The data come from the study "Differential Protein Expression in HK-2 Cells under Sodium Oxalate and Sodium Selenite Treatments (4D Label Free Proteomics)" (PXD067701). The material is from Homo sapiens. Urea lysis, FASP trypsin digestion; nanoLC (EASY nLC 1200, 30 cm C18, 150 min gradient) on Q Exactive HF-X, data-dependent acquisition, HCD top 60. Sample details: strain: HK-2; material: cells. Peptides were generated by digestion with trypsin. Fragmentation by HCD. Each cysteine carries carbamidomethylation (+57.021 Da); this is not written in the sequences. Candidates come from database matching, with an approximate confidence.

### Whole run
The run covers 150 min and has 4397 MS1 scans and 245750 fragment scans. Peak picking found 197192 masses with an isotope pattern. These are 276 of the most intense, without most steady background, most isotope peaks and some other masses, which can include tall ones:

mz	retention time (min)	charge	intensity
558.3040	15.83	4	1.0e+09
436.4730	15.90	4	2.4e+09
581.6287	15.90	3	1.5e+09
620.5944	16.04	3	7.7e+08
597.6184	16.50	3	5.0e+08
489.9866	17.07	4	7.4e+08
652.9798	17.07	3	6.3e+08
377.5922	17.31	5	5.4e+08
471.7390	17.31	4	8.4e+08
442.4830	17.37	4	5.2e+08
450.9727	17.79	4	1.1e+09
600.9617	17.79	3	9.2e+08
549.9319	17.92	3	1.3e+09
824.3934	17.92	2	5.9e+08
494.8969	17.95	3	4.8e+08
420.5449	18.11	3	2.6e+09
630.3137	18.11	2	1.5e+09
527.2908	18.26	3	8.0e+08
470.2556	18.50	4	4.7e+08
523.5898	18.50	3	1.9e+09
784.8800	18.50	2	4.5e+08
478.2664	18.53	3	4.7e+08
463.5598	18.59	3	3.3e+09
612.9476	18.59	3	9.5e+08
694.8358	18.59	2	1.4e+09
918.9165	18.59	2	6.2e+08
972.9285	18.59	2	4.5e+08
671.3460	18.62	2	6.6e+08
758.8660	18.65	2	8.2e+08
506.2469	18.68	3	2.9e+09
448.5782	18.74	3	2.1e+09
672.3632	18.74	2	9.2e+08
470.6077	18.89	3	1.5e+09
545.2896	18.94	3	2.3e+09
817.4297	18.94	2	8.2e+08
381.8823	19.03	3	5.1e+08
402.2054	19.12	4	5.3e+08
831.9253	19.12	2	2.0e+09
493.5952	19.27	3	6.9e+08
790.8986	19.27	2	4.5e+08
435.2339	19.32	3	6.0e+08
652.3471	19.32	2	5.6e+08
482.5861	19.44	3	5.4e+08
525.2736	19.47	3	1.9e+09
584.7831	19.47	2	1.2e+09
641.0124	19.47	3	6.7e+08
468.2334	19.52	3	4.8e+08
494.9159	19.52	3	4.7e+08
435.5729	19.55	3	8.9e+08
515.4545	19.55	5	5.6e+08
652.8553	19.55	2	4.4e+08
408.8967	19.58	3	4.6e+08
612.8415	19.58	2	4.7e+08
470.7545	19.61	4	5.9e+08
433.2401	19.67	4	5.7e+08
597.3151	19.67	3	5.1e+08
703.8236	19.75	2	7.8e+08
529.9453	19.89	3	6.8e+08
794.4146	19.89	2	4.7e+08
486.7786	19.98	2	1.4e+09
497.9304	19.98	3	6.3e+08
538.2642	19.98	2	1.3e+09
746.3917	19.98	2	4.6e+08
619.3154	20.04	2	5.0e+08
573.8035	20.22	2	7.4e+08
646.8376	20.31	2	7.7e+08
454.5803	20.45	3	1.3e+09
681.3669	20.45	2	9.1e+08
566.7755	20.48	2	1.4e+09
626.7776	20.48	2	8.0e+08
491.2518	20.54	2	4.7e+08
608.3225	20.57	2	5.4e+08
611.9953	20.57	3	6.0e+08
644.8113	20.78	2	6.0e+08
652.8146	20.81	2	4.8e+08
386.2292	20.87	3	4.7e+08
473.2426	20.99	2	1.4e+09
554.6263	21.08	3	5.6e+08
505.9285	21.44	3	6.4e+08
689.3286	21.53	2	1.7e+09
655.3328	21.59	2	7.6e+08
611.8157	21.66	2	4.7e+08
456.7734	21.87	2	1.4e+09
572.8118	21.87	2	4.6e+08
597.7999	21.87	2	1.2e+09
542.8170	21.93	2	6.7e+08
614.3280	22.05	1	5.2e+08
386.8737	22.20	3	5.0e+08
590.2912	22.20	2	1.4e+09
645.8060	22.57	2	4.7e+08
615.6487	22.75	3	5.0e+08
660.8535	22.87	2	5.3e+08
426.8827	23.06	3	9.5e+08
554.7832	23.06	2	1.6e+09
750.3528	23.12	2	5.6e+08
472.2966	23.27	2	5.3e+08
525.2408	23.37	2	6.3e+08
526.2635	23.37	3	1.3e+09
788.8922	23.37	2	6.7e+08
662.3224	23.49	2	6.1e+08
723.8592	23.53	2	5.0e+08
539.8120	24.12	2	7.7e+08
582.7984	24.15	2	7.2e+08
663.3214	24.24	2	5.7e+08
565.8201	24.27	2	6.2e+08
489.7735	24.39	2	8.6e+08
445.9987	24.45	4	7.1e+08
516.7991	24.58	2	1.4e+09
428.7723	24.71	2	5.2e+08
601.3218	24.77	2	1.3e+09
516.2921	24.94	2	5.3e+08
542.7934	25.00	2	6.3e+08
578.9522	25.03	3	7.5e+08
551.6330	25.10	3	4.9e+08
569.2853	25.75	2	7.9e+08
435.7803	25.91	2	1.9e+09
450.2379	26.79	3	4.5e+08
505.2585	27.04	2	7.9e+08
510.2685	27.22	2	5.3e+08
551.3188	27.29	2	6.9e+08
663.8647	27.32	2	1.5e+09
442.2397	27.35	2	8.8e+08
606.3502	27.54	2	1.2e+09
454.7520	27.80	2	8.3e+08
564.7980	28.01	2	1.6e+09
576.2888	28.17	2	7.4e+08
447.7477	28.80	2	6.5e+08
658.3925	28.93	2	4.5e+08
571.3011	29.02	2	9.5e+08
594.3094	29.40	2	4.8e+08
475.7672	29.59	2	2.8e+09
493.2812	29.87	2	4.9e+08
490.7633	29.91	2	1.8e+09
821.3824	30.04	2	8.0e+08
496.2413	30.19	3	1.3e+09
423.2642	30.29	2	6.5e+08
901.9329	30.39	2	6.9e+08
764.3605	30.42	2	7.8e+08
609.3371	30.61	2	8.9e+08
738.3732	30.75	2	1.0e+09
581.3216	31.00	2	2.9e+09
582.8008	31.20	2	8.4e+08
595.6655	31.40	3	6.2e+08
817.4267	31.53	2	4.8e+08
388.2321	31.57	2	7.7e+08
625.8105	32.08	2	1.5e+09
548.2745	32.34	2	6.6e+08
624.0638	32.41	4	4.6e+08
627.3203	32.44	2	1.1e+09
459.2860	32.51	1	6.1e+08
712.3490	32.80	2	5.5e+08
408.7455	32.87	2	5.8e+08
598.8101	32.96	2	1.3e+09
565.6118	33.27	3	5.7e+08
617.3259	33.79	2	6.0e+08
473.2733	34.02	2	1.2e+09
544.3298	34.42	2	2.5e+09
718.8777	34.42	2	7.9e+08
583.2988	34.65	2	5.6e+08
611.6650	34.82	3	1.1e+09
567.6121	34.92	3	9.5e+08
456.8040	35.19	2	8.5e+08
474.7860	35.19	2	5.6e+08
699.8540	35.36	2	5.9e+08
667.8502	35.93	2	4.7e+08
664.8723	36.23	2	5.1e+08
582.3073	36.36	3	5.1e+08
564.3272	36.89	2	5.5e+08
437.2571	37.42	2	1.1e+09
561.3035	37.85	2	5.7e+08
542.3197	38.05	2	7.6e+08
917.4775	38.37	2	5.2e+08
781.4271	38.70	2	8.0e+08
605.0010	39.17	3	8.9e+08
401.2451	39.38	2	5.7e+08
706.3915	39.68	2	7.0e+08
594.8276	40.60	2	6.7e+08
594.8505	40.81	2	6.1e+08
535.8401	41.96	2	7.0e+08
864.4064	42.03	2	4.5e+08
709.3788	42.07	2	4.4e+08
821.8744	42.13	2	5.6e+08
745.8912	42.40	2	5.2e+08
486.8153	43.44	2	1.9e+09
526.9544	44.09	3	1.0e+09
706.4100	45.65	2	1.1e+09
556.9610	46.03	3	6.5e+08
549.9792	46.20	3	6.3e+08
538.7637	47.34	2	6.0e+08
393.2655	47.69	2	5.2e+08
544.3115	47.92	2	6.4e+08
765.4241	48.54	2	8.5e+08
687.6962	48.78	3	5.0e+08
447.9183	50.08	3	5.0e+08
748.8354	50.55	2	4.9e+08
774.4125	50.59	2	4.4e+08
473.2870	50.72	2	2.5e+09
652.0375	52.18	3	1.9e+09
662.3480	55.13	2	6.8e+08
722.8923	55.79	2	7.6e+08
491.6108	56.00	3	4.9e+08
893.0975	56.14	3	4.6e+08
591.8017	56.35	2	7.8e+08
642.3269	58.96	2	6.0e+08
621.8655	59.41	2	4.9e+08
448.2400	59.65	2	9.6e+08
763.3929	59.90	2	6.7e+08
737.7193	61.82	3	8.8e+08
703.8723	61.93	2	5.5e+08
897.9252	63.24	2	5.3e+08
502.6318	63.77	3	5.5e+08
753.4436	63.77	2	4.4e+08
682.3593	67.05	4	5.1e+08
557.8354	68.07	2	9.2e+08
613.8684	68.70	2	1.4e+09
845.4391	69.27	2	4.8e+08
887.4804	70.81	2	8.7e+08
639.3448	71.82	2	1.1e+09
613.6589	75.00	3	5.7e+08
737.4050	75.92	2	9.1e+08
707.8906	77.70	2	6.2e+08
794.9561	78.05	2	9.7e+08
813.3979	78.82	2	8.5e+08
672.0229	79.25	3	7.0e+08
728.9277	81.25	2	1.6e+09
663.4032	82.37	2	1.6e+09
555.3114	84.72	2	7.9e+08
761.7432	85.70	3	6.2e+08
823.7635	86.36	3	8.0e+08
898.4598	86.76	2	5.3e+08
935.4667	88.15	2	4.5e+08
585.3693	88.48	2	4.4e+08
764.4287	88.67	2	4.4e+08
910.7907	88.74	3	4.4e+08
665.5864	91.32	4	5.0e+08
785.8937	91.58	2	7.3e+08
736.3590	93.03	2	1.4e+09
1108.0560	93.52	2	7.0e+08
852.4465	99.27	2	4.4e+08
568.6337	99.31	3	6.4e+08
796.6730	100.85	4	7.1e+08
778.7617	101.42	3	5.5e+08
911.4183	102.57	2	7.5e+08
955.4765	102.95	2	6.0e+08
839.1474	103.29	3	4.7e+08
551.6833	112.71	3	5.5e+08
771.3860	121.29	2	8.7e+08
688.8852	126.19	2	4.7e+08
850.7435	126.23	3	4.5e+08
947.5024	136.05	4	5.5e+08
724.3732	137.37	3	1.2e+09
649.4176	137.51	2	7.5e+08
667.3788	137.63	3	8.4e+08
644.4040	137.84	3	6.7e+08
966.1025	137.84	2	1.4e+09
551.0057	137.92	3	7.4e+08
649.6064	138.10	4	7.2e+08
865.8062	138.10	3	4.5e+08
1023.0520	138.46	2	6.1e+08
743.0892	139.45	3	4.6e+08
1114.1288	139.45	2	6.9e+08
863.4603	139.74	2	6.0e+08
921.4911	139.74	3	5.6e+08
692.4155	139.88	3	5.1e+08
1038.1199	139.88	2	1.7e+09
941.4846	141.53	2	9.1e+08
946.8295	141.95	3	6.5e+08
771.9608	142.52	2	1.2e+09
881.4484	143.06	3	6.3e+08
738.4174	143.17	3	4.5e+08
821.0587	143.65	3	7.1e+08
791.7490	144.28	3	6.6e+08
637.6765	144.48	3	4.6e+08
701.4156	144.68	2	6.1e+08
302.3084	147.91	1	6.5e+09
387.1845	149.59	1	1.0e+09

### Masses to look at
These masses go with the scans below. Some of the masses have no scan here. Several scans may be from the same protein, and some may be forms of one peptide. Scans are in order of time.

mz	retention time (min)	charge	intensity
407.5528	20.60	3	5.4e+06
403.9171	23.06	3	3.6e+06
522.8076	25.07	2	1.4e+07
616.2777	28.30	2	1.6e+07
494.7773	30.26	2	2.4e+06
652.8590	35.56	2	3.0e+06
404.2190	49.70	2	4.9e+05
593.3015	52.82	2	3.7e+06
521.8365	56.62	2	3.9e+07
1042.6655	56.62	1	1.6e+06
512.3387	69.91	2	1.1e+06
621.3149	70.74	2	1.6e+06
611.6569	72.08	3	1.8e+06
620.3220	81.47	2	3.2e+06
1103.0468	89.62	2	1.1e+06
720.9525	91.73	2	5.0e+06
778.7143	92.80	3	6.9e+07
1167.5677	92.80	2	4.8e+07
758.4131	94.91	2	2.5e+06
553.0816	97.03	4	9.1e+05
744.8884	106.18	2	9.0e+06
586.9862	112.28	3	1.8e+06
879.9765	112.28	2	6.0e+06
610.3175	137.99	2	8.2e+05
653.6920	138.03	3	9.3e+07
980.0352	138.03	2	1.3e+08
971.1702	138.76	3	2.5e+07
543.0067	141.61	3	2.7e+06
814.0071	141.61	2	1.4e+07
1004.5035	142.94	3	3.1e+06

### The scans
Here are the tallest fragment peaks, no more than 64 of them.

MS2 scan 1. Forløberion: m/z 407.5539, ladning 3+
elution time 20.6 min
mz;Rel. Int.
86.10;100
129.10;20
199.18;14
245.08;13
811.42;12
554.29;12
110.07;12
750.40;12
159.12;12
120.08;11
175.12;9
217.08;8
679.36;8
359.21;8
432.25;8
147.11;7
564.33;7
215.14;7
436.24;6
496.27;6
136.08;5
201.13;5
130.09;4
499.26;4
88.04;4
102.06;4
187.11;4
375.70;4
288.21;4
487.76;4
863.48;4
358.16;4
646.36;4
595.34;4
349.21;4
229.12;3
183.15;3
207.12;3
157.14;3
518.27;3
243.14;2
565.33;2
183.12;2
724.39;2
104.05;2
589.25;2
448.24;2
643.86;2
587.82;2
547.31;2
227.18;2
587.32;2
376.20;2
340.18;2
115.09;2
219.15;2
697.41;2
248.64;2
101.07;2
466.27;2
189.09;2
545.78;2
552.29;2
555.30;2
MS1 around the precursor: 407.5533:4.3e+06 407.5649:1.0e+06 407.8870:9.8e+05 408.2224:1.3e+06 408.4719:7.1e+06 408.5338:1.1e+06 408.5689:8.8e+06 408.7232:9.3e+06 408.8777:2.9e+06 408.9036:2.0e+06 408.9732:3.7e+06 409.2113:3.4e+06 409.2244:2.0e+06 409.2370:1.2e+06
Top hit: IDELADKFNR
Assignment confidence: very strong
Next best: none close
Protein: Cohesin subunit SA-2 (STAG2, Q8N3U4)
Explained peaks:
86.10	immonium L/I
88.04	immonium D
102.06	immonium E
120.08	immonium F
175.12	y1
201.13	a2
215.14	internal EL-CO
217.08	internal DE-CO
229.12	b2
243.14	internal EL
245.08	internal DE
340.18	y5^2+
358.16	b3
375.70	y6^2+
432.25	y7^2+
436.24	y3
487.76	y8-H2O^2+
547.31	y4-NH3
554.29	y9^2+
564.33	y4
679.36	y5
750.40	y6
863.48	y7

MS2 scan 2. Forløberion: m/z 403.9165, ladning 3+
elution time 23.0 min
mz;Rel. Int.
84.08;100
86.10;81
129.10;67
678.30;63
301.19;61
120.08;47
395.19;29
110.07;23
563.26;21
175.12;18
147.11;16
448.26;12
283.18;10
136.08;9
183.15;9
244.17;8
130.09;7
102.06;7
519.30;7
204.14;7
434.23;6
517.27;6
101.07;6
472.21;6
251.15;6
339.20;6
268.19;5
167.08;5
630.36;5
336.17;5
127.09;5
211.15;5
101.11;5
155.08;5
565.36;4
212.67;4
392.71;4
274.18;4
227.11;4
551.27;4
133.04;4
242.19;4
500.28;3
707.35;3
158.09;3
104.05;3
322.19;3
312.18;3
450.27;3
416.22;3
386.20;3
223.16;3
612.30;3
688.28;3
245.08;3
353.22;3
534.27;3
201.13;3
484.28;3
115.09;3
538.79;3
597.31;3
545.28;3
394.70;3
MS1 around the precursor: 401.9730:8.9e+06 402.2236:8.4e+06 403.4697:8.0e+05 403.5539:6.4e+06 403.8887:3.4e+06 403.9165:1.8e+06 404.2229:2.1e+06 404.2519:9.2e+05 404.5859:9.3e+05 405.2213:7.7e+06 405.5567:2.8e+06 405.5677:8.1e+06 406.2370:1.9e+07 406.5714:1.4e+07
Top hit: LKPIQLTDPGK
Assignment confidence: very strong
Next best: none close
Protein: RNA 3'-terminal phosphate cyclase-like protein (RCL1, Q9Y2P8)
Explained peaks:
84.08	immonium K-NH3
86.10	immonium L/I
101.07	immonium Q
101.11	immonium K
129.10	y1-H2O
130.09	y1-NH3
147.11	y1
204.14	y2
242.19	b2
283.18	y3-H2O
301.19	y3
339.20	internal PIQ
416.22	y4
517.27	y5
630.36	y6

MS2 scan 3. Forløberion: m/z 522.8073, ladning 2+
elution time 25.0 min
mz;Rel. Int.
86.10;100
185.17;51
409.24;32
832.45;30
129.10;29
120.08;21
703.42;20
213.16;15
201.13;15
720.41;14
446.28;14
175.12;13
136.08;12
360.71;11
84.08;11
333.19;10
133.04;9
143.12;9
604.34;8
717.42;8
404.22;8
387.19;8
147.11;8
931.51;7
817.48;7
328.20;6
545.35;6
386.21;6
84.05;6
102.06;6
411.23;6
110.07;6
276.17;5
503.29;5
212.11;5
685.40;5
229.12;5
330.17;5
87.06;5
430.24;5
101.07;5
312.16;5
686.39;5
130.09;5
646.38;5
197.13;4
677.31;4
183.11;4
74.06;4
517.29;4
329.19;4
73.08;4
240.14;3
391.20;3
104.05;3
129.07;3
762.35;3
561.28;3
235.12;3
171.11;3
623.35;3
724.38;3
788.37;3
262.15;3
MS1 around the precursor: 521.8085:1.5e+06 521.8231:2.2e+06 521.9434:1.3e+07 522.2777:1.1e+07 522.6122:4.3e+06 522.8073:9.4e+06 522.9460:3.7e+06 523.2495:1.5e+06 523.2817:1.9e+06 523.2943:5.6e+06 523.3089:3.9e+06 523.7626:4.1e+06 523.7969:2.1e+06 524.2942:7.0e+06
Top hit: IVDLTVQEK
Assignment confidence: very strong
Next best: none close
Protein: Eukaryotic translation elongation factor 1 epsilon-1 (EEF1E1, O43324)
Explained peaks:
74.06	immonium T
84.05	immonium E-H2O
84.08	immonium K-NH3
86.10	immonium L/I
101.07	immonium Q
102.06	immonium E
129.10	y1-H2O
130.09	y1-NH3
147.11	y1
183.11	internal TV-H2O
185.17	a2
201.13	internal TV
213.16	b2
229.12	internal DL
329.19	internal TVQ
386.21	y3-H2O
387.19	y3-NH3
404.22	y3
503.29	y4
604.34	y5
717.42	y6
832.45	y7
931.51	y8

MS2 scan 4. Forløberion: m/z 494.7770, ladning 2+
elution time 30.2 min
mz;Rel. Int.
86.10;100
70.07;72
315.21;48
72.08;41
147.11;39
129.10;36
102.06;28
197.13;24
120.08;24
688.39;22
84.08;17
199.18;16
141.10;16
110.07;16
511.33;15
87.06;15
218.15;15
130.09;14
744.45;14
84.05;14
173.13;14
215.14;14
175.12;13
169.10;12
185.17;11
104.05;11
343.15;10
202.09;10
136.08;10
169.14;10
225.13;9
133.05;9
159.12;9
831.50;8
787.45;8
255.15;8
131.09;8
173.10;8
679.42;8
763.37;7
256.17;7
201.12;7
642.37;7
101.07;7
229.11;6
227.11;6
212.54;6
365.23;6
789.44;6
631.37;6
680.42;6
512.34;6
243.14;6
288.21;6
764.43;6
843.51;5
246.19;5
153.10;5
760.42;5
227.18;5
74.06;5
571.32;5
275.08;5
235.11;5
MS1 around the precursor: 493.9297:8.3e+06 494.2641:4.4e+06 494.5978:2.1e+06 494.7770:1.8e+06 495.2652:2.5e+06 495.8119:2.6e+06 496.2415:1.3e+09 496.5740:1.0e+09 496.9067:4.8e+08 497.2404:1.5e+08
Top hit: GGSVEDLIAK
Assignment confidence: weak
Next best: none close
Protein: Cathepsin D (CTSD, P07339), if the peptide is right
Explained peaks:
72.08	immonium V
84.05	immonium E-H2O
84.08	immonium K-NH3
86.10	immonium L/I
87.06	a2
102.06	immonium E
129.10	y1-H2O
130.09	y1-NH3
147.11	y1
201.12	y2-NH3
202.09	b3
218.15	y2
688.39	y6
787.45	y7

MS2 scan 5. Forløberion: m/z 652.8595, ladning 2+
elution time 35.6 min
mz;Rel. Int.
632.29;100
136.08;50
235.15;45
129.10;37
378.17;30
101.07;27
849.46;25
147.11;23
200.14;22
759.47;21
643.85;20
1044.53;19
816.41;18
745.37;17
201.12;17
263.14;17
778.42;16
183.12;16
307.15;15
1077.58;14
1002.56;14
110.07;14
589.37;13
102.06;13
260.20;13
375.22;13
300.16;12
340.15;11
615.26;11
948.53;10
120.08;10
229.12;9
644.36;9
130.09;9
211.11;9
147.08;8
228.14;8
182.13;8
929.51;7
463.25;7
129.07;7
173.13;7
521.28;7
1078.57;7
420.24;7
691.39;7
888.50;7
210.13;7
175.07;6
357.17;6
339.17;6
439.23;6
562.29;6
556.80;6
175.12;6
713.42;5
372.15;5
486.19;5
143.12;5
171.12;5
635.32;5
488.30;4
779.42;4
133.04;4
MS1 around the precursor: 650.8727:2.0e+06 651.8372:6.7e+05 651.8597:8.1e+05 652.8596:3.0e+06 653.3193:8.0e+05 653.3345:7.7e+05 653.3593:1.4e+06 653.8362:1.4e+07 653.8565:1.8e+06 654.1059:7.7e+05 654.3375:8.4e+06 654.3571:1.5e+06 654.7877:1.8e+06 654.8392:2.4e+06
Top hit: QVEVASGLTLCK
Assignment confidence: very strong
Next best: none close
Protein: Cathepsin D (CTSD, P07339)
Explained peaks:
101.07	a1
102.06	immonium E
129.10	y1-H2O
130.09	y1-NH3
133.04	immonium C(cam)
147.11	y1
200.14	a2
210.13	b2-H2O
211.11	b2-NH3
228.14	b2
300.16	internal EVA
307.15	y2
339.17	b3-H2O
340.15	b3-NH3
420.24	y3
439.23	b4-NH3
521.28	y4
643.85	precursor-H2O^2+
691.39	y6
778.42	y7
849.46	y8
948.53	y9
1077.58	y10

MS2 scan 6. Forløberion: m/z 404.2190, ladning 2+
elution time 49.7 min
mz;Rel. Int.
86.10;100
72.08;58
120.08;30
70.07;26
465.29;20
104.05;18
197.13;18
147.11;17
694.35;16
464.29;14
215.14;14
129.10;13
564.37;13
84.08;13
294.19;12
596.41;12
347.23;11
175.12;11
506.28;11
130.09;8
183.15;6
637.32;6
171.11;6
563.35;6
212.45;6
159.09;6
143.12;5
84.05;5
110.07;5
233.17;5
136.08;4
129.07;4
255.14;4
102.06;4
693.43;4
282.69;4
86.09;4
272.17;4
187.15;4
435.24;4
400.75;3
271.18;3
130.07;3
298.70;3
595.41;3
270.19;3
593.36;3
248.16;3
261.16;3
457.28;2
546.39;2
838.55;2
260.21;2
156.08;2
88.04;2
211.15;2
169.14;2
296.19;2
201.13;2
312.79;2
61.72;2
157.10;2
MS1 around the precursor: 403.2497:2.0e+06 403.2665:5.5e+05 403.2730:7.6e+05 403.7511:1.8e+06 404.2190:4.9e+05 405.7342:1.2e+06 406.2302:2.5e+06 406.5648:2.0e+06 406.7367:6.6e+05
Top hit: LGMAYPR
Assignment confidence: strong
Next best: none close
Protein: Cathepsin D (CTSD, P07339)
Explained peaks:
70.07	immonium P
86.10	immonium L/I
104.05	immonium M
136.08	immonium Y
143.12	a2
171.11	b2
175.12	y1
255.14	y2-NH3
272.17	y2
435.24	y3
506.28	y4
637.32	y5
694.35	y6

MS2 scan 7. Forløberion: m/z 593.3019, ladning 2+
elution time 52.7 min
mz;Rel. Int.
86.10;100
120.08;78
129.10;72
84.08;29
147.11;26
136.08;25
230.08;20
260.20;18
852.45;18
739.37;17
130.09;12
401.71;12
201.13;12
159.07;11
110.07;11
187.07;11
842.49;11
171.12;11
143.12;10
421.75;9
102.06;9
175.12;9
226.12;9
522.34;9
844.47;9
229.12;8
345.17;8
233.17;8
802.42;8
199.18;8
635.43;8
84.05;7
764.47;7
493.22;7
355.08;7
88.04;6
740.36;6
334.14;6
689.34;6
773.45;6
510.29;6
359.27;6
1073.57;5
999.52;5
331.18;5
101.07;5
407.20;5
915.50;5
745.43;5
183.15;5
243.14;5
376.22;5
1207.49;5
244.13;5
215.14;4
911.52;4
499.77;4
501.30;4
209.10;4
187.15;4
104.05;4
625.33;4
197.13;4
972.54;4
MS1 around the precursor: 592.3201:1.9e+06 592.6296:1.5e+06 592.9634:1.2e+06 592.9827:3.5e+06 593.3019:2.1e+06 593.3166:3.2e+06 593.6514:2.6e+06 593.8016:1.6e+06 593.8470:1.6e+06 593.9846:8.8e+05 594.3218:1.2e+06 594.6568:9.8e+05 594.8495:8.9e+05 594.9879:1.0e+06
Top hit: DAFLNDSYLK
Assignment confidence: very strong
Next best: none close
Protein: Cohesin subunit SA-2 (STAG2, Q8N3U4) (or a close relative)
Explained peaks:
84.08	immonium K-NH3
86.10	immonium L/I
88.04	a1
120.08	immonium F
129.10	y1-H2O
130.09	y1-NH3
136.08	immonium Y
147.11	y1
159.07	a2
187.07	b2
230.08	internal ND
260.20	y2
334.14	b3
510.29	y4
625.33	y5
739.37	y6
852.45	y7
999.52	y8

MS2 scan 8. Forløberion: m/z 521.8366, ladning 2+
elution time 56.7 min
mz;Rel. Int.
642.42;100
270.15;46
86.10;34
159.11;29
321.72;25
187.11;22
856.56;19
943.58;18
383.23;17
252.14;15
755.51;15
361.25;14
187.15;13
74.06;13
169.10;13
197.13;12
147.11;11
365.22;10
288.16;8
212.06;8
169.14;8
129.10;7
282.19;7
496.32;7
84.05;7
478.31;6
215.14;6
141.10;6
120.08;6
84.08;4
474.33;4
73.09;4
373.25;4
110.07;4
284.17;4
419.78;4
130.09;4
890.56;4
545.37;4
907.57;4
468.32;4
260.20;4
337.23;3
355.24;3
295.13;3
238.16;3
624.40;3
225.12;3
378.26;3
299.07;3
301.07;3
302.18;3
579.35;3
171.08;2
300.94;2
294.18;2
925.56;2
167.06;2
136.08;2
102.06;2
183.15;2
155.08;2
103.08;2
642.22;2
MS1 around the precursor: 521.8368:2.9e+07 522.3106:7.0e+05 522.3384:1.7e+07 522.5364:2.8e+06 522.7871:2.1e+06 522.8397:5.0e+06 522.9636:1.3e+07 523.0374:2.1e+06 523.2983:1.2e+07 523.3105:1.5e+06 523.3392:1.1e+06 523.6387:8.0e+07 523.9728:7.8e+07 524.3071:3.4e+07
Top hit: VSTLPAITLK
Assignment confidence: very strong
Next best: none close
Protein: Cathepsin D (CTSD, P07339)
Explained peaks:
74.06	immonium T
84.08	immonium K-NH3
86.10	immonium L/I
129.10	y1-H2O
130.09	y1-NH3
147.11	y1
159.11	a2
169.10	b2-H2O
187.11	b2
187.15	internal TL-CO
197.13	internal TL-H2O
215.14	internal TL
260.20	y2
270.15	b3-H2O
282.19	internal LPA
288.16	b3
302.18	internal STL
321.72	y6^2+
361.25	y3
378.26	y7^2+
383.23	b4-H2O
419.78	y8-H2O^2+
474.33	y4
496.32	internal PAITL
545.37	y5
642.42	y6
755.51	y7
856.56	y8
943.58	y9

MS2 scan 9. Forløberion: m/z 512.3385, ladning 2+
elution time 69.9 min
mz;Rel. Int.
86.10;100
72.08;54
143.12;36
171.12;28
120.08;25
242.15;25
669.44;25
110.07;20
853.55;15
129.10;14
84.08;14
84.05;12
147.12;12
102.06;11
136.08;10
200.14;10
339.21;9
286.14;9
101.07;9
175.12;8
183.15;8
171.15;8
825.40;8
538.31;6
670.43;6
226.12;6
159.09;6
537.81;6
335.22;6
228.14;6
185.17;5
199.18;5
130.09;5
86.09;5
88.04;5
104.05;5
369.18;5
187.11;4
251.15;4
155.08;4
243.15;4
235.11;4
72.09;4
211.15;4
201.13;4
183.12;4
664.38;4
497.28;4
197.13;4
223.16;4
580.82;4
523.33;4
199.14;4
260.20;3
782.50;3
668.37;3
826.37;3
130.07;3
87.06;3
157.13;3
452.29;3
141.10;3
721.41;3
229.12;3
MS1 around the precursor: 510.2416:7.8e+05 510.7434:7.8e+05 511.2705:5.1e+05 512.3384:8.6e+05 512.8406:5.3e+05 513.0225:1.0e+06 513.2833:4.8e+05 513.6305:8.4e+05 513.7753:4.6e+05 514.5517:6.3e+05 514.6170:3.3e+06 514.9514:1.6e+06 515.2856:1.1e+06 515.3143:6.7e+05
Top hit: AVALPQLLAK
Assignment confidence: very strong
Next best: none close
Protein: Cohesin subunit SA-2 (STAG2, Q8N3U4)
Explained peaks:
72.08	immonium V
84.05	immonium Q-NH3
84.08	immonium K-NH3
86.10	immonium L/I
101.07	immonium Q
129.10	y1-H2O
130.09	y1-NH3
143.12	a2
147.12	y1
171.12	b2
183.15	internal LP-CO
200.14	y2-H2O
201.13	y2-NH3
211.15	internal LP
226.12	internal PQ
242.15	b3
335.22	y6^2+
339.21	internal LPQ
452.29	b5
523.33	internal PQLLA
669.44	y6
782.50	y7
853.55	y8

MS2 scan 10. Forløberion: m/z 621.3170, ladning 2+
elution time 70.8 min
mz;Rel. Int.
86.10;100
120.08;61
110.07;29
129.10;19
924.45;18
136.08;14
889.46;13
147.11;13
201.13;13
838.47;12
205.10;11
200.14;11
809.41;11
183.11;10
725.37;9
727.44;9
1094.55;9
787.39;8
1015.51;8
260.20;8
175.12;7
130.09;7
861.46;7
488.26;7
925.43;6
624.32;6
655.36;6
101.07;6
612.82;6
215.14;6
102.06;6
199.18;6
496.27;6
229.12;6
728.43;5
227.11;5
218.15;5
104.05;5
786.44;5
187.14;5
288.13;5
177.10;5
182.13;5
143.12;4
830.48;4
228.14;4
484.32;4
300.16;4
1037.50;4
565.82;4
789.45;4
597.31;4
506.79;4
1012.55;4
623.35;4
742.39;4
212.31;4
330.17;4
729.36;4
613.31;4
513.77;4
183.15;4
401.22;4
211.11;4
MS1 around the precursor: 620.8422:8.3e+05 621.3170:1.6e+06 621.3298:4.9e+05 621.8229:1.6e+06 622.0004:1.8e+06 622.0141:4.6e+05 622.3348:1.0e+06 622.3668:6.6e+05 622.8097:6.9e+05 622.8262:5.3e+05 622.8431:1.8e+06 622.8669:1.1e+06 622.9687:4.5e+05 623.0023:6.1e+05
Top hit: FGIDGESFELK
Assignment confidence: very strong
Next best: none close
Protein: RNA 3'-terminal phosphate cyclase-like protein (RCL1, Q9Y2P8)
Explained peaks:
86.10	immonium L/I
102.06	immonium E
120.08	immonium F
129.10	y1-H2O
130.09	y1-NH3
147.11	y1
177.10	a2
205.10	b2
260.20	y2
623.35	y5
809.41	y7
924.45	y8
1094.55	y10

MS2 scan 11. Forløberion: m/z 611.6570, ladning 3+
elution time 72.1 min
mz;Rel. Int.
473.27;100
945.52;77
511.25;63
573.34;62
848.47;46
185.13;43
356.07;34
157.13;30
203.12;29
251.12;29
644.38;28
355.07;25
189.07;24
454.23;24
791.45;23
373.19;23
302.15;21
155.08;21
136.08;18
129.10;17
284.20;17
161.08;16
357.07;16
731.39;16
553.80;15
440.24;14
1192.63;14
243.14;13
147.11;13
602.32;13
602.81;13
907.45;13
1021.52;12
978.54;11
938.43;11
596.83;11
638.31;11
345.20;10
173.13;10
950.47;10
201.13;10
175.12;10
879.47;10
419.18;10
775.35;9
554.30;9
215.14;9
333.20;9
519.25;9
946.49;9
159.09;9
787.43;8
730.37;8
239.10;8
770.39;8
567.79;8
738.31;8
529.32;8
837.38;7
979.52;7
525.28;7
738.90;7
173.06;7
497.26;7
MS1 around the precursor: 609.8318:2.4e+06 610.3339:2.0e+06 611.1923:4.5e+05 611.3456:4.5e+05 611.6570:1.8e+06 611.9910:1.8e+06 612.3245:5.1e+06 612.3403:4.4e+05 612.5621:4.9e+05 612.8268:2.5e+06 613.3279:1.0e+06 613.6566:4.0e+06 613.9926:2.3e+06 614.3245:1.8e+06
Top hit: GMAPNGLPNHIMAPVWK
Assignment confidence: strong
Next best: none close
Protein: General transcription factor 3C polypeptide 2 (GTF3C2, Q8WUA4)
Explained peaks:
129.10	y1-H2O
147.11	y1
159.09	immonium W
161.08	a2
189.07	b2
333.20	y2
525.28	y14^3+
529.32	y4
596.83	y10^2+
730.37	y13-NH3^2+
731.39	y6
738.90	y13^2+
787.43	y14^2+
1192.63	y10

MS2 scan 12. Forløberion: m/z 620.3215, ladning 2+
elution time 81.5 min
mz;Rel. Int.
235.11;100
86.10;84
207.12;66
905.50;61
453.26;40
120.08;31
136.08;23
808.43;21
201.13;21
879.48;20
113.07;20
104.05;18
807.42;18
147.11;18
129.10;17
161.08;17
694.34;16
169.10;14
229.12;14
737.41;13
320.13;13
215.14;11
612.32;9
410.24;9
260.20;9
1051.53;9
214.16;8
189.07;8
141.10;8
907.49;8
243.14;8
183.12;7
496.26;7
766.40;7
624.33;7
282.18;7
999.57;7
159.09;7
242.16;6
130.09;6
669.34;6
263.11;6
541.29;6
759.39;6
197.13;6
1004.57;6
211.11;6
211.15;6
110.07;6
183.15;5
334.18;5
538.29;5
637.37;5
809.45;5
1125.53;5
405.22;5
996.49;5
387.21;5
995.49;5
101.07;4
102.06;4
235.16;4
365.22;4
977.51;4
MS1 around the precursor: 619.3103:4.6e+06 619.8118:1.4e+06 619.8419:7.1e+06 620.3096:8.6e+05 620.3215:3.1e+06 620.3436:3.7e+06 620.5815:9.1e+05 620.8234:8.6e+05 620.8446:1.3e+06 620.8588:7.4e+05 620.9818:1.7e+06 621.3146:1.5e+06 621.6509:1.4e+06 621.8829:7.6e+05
Top hit: FDGILGMAYPR
Assignment confidence: strong
Next best: none close
Protein: Cathepsin D (CTSD, P07339)
Explained peaks:
86.10	immonium L/I
104.05	immonium M
120.08	immonium F
136.08	immonium Y
235.11	a2
263.11	b2
320.13	b3
694.34	y6
807.42	y7
977.51	y9
Further peaks fit a co-eluting peptide: AYVPALQMAFK/2 at m/z 619.84, with y1 147.11, b3 334.18, y3 365.22, y4 496.26, y5 624.33, y6 737.41, y8 905.50, y9 1004.57

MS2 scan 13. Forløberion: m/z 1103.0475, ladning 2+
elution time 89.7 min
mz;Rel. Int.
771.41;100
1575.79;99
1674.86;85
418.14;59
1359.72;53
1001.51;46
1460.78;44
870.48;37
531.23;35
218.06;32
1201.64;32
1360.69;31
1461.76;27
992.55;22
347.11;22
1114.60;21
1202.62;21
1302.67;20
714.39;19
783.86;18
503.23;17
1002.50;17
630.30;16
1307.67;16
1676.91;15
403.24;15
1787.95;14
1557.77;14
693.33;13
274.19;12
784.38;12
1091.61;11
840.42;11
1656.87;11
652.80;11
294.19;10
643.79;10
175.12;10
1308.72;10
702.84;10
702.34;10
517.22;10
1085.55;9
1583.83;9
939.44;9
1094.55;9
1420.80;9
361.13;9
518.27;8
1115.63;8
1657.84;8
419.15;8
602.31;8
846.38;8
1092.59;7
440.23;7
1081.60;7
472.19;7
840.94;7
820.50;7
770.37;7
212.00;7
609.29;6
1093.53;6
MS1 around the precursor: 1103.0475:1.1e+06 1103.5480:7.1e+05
Top hit: GCEAIVDTGTSLMVGPVDEVR
Assignment confidence: very strong
Next best: none close
Protein: Cathepsin D (CTSD, P07339)
Explained peaks:
175.12	y1
218.06	b2
274.19	y2
347.11	b3
403.24	y3
418.14	b4
503.23	a5
518.27	y4
531.23	b5
630.30	b6
714.39	y6
771.41	y7
846.38	b8
870.48	y8
1001.51	y9
1114.60	y10
1201.64	y11
1302.67	y12
1359.72	y13
1460.78	y14
1557.77	y15-H2O
1575.79	y15
1656.87	y16-H2O
1657.84	y16-NH3
1674.86	y16
1787.95	y17

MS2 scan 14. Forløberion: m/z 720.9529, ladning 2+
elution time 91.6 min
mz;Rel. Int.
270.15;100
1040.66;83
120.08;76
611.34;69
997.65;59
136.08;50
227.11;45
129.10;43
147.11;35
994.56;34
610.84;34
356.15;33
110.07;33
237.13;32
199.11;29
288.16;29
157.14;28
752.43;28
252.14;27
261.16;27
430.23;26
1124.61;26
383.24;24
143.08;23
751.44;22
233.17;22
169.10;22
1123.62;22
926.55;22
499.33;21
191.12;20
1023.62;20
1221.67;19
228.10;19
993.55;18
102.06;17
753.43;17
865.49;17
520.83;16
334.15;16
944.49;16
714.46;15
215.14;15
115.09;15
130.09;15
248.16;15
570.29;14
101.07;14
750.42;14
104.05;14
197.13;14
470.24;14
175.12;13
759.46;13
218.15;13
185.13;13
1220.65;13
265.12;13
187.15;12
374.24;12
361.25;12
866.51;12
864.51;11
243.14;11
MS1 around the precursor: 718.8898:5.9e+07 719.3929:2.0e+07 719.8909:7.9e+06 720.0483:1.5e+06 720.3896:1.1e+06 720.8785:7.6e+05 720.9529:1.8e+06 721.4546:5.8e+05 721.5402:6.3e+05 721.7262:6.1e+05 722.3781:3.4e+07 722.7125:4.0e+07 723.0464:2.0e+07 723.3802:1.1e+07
Top hit: VSTLPAITLK(carb)LGGK
Assignment confidence: weak
Next best: none close
Protein: Cathepsin D (CTSD, P07339), if the peptide is right
Explained peaks:
129.10	y1-H2O
130.09	y1-NH3
147.11	y1
169.10	b2-H2O
261.16	y3
270.15	b3-H2O
288.16	b3
374.24	y4
383.24	b4-H2O
499.33	internal ITLK(carb)
520.83	y10^2+
759.46	y7
1023.62	y10-NH3
1040.66	y10

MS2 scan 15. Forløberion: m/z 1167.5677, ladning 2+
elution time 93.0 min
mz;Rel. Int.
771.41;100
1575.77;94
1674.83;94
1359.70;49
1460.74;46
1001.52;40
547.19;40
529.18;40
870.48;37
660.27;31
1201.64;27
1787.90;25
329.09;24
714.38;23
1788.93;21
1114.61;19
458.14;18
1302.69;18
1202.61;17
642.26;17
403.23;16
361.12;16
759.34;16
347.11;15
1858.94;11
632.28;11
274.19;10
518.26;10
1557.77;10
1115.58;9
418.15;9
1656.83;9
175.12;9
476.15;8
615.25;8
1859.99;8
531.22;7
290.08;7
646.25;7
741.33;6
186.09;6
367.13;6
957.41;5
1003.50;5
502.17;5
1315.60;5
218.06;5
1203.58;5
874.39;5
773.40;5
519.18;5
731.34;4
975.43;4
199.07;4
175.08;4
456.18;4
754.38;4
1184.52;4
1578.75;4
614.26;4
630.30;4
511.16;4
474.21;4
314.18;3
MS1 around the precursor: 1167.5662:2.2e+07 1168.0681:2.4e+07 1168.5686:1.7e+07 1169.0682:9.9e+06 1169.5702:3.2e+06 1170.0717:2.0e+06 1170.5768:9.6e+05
Compared with scan 13, this peptide measures about 129.04 Da heavier. Shared peaks include scan 13's y8, y9, y10, y11, y12, y13, y14 and y15. Shifted by that mass: scan 13's b2 to 347.11 (b3 here), b3 to 476.15 (b4 here), b4 to 547.19 (b5 here), b5 to 660.27 (b6 here), b6 to 759.34 (b7 here).
Top hit: EGCEAIVDTGTSLMVGPVDEVR
Assignment confidence: very strong
Next best: none close
Protein: Cathepsin D (CTSD, P07339)
Explained peaks:
175.12	y1
218.06	internal GC
274.19	y2
290.08	internal CE
314.18	internal EAI
329.09	b3-H2O
347.11	b3
361.12	internal CEA
403.23	y3
418.15	internal GCEA
458.14	b4-H2O
476.15	b4
518.26	y4
529.18	b5-H2O
547.19	b5
632.28	a6
642.26	b6-H2O
660.27	b6
714.38	y6
731.34	a7
741.33	b7-H2O
754.38	y7-NH3
759.34	b7
771.41	y7
870.48	y8
957.41	b9-H2O
975.43	b9
1001.52	y9
1114.61	y10
1201.64	y11
1302.69	y12
1315.60	b13-H2O
1359.70	y13
1460.74	y14
1557.77	y15-H2O
1575.77	y15
1656.83	y16-H2O

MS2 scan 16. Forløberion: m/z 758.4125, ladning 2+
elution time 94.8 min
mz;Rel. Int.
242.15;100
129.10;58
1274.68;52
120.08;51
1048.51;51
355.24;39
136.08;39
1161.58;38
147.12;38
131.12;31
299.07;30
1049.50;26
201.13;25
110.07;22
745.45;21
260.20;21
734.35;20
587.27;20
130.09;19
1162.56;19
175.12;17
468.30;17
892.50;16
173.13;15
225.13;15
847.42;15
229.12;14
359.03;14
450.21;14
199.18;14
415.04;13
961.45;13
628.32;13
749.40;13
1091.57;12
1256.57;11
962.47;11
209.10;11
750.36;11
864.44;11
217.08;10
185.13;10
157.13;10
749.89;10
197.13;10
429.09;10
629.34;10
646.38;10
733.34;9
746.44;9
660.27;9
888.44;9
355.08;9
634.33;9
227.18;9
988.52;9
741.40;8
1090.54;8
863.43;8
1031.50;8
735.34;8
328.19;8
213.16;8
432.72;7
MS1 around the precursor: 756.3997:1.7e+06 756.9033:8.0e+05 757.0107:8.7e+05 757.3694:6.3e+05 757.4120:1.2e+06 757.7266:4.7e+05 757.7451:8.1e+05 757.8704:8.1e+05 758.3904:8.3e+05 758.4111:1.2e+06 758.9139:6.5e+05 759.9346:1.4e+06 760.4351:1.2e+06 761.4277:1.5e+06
Top hit: LQLLSNLFHGMDK
Assignment confidence: very strong
Next best: none close
Protein: Eukaryotic translation initiation factor 3 subunit M (EIF3M, Q7L2H7)
Explained peaks:
110.07	immonium H
120.08	immonium F
129.10	y1-H2O
130.09	y1-NH3
147.12	y1
173.13	internal LS-CO
199.18	internal LL-CO
201.13	internal LS
225.13	b2-NH3
227.18	internal LL
242.15	b2
355.24	b3
450.21	y4
587.27	y5
734.35	y6
749.40	precursor-H2O^2+
749.89	precursor-NH3^2+
847.42	y7
1048.51	y9
1161.58	y10
1274.68	y11

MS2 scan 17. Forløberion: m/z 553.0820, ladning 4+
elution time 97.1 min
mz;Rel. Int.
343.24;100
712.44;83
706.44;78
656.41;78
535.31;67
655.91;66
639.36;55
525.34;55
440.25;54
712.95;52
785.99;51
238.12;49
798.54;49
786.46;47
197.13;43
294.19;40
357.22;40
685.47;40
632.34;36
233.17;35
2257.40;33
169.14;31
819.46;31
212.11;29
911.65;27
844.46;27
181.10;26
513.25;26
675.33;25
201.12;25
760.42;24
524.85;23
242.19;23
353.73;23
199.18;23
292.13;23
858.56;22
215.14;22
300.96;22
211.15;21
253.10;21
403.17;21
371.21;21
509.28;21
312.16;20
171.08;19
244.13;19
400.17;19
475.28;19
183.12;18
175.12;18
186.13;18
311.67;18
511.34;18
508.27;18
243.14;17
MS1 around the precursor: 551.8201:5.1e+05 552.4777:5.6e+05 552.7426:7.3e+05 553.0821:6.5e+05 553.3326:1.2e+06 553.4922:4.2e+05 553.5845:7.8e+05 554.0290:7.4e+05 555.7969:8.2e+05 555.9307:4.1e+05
Top hit: LKDPNAFLFDHLLTLKPVK
Assignment confidence: very strong
Next best: none close
Protein: Eukaryotic translation initiation factor 3 subunit M (EIF3M, Q7L2H7)
Explained peaks:
242.19	b2
311.67	b6-NH3^2+
343.24	y3
357.22	b3
400.17	internal FDH
524.85	y9^2+
639.36	b6
655.91	y11^2+
656.41	y11^2+ isotope
685.47	y6
712.44	y12^2+
785.99	y13^2+
798.54	y7
911.65	y8

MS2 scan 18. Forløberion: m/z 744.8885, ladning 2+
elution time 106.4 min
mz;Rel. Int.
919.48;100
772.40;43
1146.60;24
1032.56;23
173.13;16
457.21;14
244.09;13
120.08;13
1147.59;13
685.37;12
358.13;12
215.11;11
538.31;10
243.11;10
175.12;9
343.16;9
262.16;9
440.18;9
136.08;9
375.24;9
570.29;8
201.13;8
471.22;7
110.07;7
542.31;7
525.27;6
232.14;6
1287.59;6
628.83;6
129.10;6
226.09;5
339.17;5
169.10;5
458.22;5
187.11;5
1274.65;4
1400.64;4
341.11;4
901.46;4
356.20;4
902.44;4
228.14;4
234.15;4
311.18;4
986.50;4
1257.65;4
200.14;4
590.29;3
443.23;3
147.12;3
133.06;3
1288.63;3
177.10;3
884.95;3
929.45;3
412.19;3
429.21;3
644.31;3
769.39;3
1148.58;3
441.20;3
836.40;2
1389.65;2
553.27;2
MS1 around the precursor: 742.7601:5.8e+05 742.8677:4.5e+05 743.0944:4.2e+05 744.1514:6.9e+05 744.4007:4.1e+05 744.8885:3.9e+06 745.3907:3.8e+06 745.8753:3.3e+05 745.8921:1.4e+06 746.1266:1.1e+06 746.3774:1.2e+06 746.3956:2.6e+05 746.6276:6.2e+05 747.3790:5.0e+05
Top hit: VDQNIFSFYLSR
Assignment confidence: very strong
Next best: none close
Protein: Cathepsin D (CTSD, P07339)
Explained peaks:
120.08	immonium F
136.08	immonium Y
173.13	internal LS-CO
175.12	y1
187.11	a2
200.14	internal NI-CO
201.13	internal LS
215.11	b2
228.14	internal NI
243.11	internal QN
244.09	internal DQ
262.16	y2
343.16	b3
375.24	y3
429.21	a4
440.18	b4-NH3
457.21	b4
471.22	internal DQNI
538.31	y4
553.27	b5-NH3
570.29	b5
628.83	y10-H2O^2+
685.37	y5
772.40	y6
901.46	y7-H2O
902.44	y7-NH3
919.48	y7
1032.56	y8
1146.60	y9
1257.65	y10-NH3

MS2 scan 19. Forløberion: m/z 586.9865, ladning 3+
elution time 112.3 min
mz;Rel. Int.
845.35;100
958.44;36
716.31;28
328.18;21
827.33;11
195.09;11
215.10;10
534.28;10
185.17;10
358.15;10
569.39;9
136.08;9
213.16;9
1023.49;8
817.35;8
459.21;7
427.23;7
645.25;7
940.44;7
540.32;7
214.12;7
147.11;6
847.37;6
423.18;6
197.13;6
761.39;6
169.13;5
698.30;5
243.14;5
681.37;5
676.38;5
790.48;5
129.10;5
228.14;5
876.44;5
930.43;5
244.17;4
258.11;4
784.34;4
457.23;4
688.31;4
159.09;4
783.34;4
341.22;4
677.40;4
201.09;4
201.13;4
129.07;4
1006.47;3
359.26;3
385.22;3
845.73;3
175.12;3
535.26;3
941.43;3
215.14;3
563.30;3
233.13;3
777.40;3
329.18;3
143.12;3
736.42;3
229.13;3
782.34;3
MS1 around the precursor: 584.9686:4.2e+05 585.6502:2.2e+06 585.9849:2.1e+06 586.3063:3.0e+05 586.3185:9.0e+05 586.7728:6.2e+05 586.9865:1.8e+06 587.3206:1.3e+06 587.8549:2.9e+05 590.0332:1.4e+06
Top hit: VNNVLPVFDNLMQQK
Assignment confidence: strong
Next best: none close
Protein: Cathepsin D (CTSD, P07339)
Explained peaks:
129.10	y1-H2O
147.11	y1
214.12	b2
385.22	y3-H2O
427.23	b4
534.28	y4
540.32	b5
761.39	y6
876.44	y7
1006.47	y8-NH3
1023.49	y8

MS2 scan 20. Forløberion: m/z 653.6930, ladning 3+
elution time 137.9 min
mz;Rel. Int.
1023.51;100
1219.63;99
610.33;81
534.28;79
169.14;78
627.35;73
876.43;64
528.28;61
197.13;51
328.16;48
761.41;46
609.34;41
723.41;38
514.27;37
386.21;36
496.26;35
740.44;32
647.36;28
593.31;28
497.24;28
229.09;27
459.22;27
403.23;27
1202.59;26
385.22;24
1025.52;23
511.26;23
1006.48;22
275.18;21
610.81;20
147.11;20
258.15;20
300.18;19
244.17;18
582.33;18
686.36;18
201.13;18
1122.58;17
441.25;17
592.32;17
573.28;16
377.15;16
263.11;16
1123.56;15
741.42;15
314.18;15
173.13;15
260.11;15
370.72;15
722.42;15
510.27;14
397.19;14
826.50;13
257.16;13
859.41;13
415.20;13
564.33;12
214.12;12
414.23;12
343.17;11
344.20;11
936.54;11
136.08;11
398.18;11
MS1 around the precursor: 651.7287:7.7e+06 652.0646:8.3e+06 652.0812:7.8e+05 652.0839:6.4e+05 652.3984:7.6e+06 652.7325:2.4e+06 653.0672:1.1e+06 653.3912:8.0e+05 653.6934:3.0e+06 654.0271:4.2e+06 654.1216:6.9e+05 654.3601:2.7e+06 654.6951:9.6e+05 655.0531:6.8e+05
Against scan 19, this peptide measures about 200.12 Da heavier. Recurring here: scan 19's y1, y4, y6, y7 and y8. Moved by the same mass: scan 19's b2 to 414.23 (b4 here), b4 to 627.35 (b6 here), b5 to 740.44 (b7 here).
Top hit: ISVNNVLPVFDNLMQQK
Assignment confidence: very strong
Next best: none close
Protein: Cathepsin D (CTSD, P07339)
Explained peaks:
147.11	y1
169.14	internal PV-CO
173.13	a2
197.13	internal PV
201.13	b2
214.12	internal VN
257.16	y2-H2O
258.15	y2-NH3
260.11	internal MQ
263.11	internal FD
275.18	y2
328.16	internal VNN
343.17	internal DNL
344.20	internal PVF
377.15	internal FDN
385.22	y3-H2O
386.21	y3-NH3
403.23	y3
414.23	b4
415.20	internal SVNN
510.27	b5-H2O
511.26	b5-NH3
528.28	b5
534.28	y4
609.34	b6-H2O
610.33	b6-NH3
627.35	b6
647.36	y5
686.36	internal PVFDNL
722.42	b7-H2O
723.41	b7-NH3
740.44	b7
761.41	y6
859.41	y7-NH3
876.43	y7
1006.48	y8-NH3
1023.51	y8
1122.58	y9
1202.59	y10-NH3
1219.63	y10

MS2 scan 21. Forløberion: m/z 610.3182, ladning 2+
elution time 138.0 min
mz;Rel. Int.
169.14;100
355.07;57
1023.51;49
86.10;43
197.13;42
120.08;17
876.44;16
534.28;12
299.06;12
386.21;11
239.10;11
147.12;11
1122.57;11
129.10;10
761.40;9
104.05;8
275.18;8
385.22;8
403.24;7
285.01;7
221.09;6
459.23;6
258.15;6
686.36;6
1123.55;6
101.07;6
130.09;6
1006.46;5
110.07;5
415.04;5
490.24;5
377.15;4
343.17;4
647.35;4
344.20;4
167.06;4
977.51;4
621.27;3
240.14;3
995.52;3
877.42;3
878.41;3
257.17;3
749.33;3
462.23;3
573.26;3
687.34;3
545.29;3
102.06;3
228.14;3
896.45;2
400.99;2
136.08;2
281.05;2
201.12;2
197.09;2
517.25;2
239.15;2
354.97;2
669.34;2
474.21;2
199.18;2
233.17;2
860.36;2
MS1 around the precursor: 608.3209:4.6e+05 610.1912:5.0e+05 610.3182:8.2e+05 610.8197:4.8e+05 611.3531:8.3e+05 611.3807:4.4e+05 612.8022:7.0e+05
Relative to scan 19, this peptide measures about 539.32 Da lighter. Recurring here: scan 19's y1, y4, y6, y7 and y8.
Top hit: PVFDNLMQQK
Assignment confidence: very strong
Next best: none close
Protein: Cathepsin D (CTSD, P07339)
Explained peaks:
86.10	immonium L/I
101.07	immonium Q
104.05	immonium M
120.08	immonium F
129.10	y1-H2O
130.09	y1-NH3
147.12	y1
169.14	a2
197.13	b2
228.14	internal NL
258.15	y2-NH3
275.18	y2
344.20	b3
385.22	y3-H2O
386.21	y3-NH3
403.24	y3
459.23	b4
474.21	internal DNLM
490.24	internal FDNL
517.25	y4-NH3
534.28	y4
573.26	b5
647.35	y5
669.34	b6-NH3
686.36	b6
761.40	y6
876.44	y7
1006.46	y8-NH3
1023.51	y8
1122.57	y9

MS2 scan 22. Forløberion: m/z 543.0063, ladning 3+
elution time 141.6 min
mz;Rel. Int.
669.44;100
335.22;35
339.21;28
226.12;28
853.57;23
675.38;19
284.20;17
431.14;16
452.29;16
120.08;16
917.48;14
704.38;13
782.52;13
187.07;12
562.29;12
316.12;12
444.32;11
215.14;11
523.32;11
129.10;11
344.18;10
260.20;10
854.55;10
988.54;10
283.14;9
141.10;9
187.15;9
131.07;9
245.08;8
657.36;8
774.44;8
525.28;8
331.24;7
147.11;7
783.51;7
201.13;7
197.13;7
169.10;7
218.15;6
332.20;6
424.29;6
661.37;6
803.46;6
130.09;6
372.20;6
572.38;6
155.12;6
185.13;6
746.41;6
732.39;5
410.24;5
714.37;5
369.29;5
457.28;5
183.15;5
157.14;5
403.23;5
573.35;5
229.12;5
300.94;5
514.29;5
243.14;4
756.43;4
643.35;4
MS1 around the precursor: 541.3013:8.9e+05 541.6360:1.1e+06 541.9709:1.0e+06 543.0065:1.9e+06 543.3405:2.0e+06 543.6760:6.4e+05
Compared with scan 9, the neutral mass is about 603.33 Da heavier. Recurring here: that scan's y1, y6, y6^2+, y7 and y8. Moved by the same mass: that scan's b2 to 774.44 (b7 here).
Top hit: ITELFAVALPQLLAK
Assignment confidence: very strong
Next best: none close
Protein: Cohesin subunit SA-2 (STAG2, Q8N3U4)
Explained peaks:
120.08	immonium F
129.10	y1-H2O
130.09	y1-NH3
147.11	y1
187.15	a2
197.13	b2-H2O
201.13	y2-NH3
215.14	b2
218.15	y2
226.12	internal PQ
243.14	internal EL
284.20	internal VAL
331.24	y3
335.22	y6^2+
339.21	internal LPQ
344.18	b3
410.24	internal ALPQ
444.32	y4
452.29	internal LPQL
457.28	b4
572.38	y5
657.36	b6-H2O
669.44	y6
675.38	b6
756.43	b7-H2O
774.44	b7
782.52	y7
853.57	y8

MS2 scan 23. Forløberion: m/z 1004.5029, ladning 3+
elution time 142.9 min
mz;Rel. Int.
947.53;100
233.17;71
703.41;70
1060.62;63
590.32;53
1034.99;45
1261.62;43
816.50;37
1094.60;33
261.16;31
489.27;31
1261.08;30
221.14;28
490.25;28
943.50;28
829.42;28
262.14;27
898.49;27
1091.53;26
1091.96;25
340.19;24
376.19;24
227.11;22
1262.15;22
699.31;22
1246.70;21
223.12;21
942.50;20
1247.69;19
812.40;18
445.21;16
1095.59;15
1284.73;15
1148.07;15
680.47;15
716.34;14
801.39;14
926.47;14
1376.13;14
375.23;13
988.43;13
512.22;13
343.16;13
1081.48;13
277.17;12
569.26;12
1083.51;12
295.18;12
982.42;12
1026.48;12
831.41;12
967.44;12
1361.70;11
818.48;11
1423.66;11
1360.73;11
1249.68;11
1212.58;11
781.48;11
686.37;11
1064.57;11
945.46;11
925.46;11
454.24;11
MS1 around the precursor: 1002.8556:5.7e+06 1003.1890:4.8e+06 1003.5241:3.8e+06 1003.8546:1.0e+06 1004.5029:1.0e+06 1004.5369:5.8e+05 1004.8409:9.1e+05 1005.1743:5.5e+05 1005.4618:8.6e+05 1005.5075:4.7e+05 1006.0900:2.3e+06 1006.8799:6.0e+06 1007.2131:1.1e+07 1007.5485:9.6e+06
Top hit: AICIEEIGIWMKMYSDAFLNDSYLK isolated at M+1
Assignment confidence: very weak
Next best: none close
Protein: Cohesin subunit SA-2 (STAG2, Q8N3U4), if the peptide is right
Explained peaks:
716.34	b6
829.42	b7
1091.53	y18^2+
1148.07	y19^2+
1212.58	y20^2+
1376.13	b23^2+
1423.66	b24-H2O^2+

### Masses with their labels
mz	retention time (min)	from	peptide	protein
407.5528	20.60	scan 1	IDELADKFNR	STAG2
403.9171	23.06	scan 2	LKPIQLTDPGK	RCL1
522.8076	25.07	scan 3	IVDLTVQEK	EEF1E1
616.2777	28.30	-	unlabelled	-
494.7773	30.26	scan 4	GGSVEDLIAK (uncertain)	CTSD, if the peptide is right
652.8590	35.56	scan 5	QVEVASGLTLCK	CTSD
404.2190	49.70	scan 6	LGMAYPR	CTSD
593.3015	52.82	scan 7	DAFLNDSYLK	STAG2 (or a close relative)
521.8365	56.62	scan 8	VSTLPAITLK	CTSD
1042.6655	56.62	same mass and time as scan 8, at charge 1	VSTLPAITLK	CTSD
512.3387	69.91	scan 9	AVALPQLLAK	STAG2
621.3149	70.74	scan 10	FGIDGESFELK	RCL1
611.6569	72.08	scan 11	GMAPNGLPNHIMAPVWK	GTF3C2
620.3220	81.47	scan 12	FDGILGMAYPR	CTSD
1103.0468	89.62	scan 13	GCEAIVDTGTSLMVGPVDEVR	CTSD
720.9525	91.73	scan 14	VSTLPAITLK(carb)LGGK (only a guess)	CTSD, if the peptide is right
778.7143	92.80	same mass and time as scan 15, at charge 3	EGCEAIVDTGTSLMVGPVDEVR	CTSD
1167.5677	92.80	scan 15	EGCEAIVDTGTSLMVGPVDEVR	CTSD
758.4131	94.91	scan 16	LQLLSNLFHGMDK	EIF3M
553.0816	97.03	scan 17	LKDPNAFLFDHLLTLKPVK	EIF3M
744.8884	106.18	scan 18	VDQNIFSFYLSR	CTSD
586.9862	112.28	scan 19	VNNVLPVFDNLMQQK	CTSD
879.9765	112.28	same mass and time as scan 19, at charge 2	VNNVLPVFDNLMQQK	CTSD
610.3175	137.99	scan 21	PVFDNLMQQK	CTSD
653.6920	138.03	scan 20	ISVNNVLPVFDNLMQQK	CTSD
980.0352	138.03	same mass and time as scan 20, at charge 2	ISVNNVLPVFDNLMQQK	CTSD
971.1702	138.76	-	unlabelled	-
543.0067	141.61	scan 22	ITELFAVALPQLLAK	STAG2
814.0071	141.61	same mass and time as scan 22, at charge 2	ITELFAVALPQLLAK	STAG2
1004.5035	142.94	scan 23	AICIEEIGIWMKMYSDAFLNDSYLK isolated at M+1 (only a guess)	STAG2, if the peptide is right

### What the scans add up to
- Scans 1, 7, 9 and 22: 4 peptides of Cohesin subunit SA-2 (STAG2, Q8N3U4). These scans cover residues 321-330, 563-577 and 658-667 of its 1231 residues. 1 of the peptides could also come from a close relative. Scan 23 may belong here too.
- Scans 2 and 10: 2 peptides of RNA 3'-terminal phosphate cyclase-like protein (RCL1, Q9Y2P8). These scans cover residues 143-153 and 177-187 of its 373 residues.
- Scans 5, 6, 8, 12, 13, 15, 18, 19, 20 and 21: 10 peptides of Cathepsin D (CTSD, P07339). These scans cover residues 195-222, 224-235, 276-309 and 332-341 of its 412 residues. Scans 4 and 14 may belong here too.
- Scans 16 and 17: 2 peptides of Eukaryotic translation initiation factor 3 subunit M (EIF3M, Q7L2H7). These scans cover residues 103-115 and 212-230 of its 374 residues.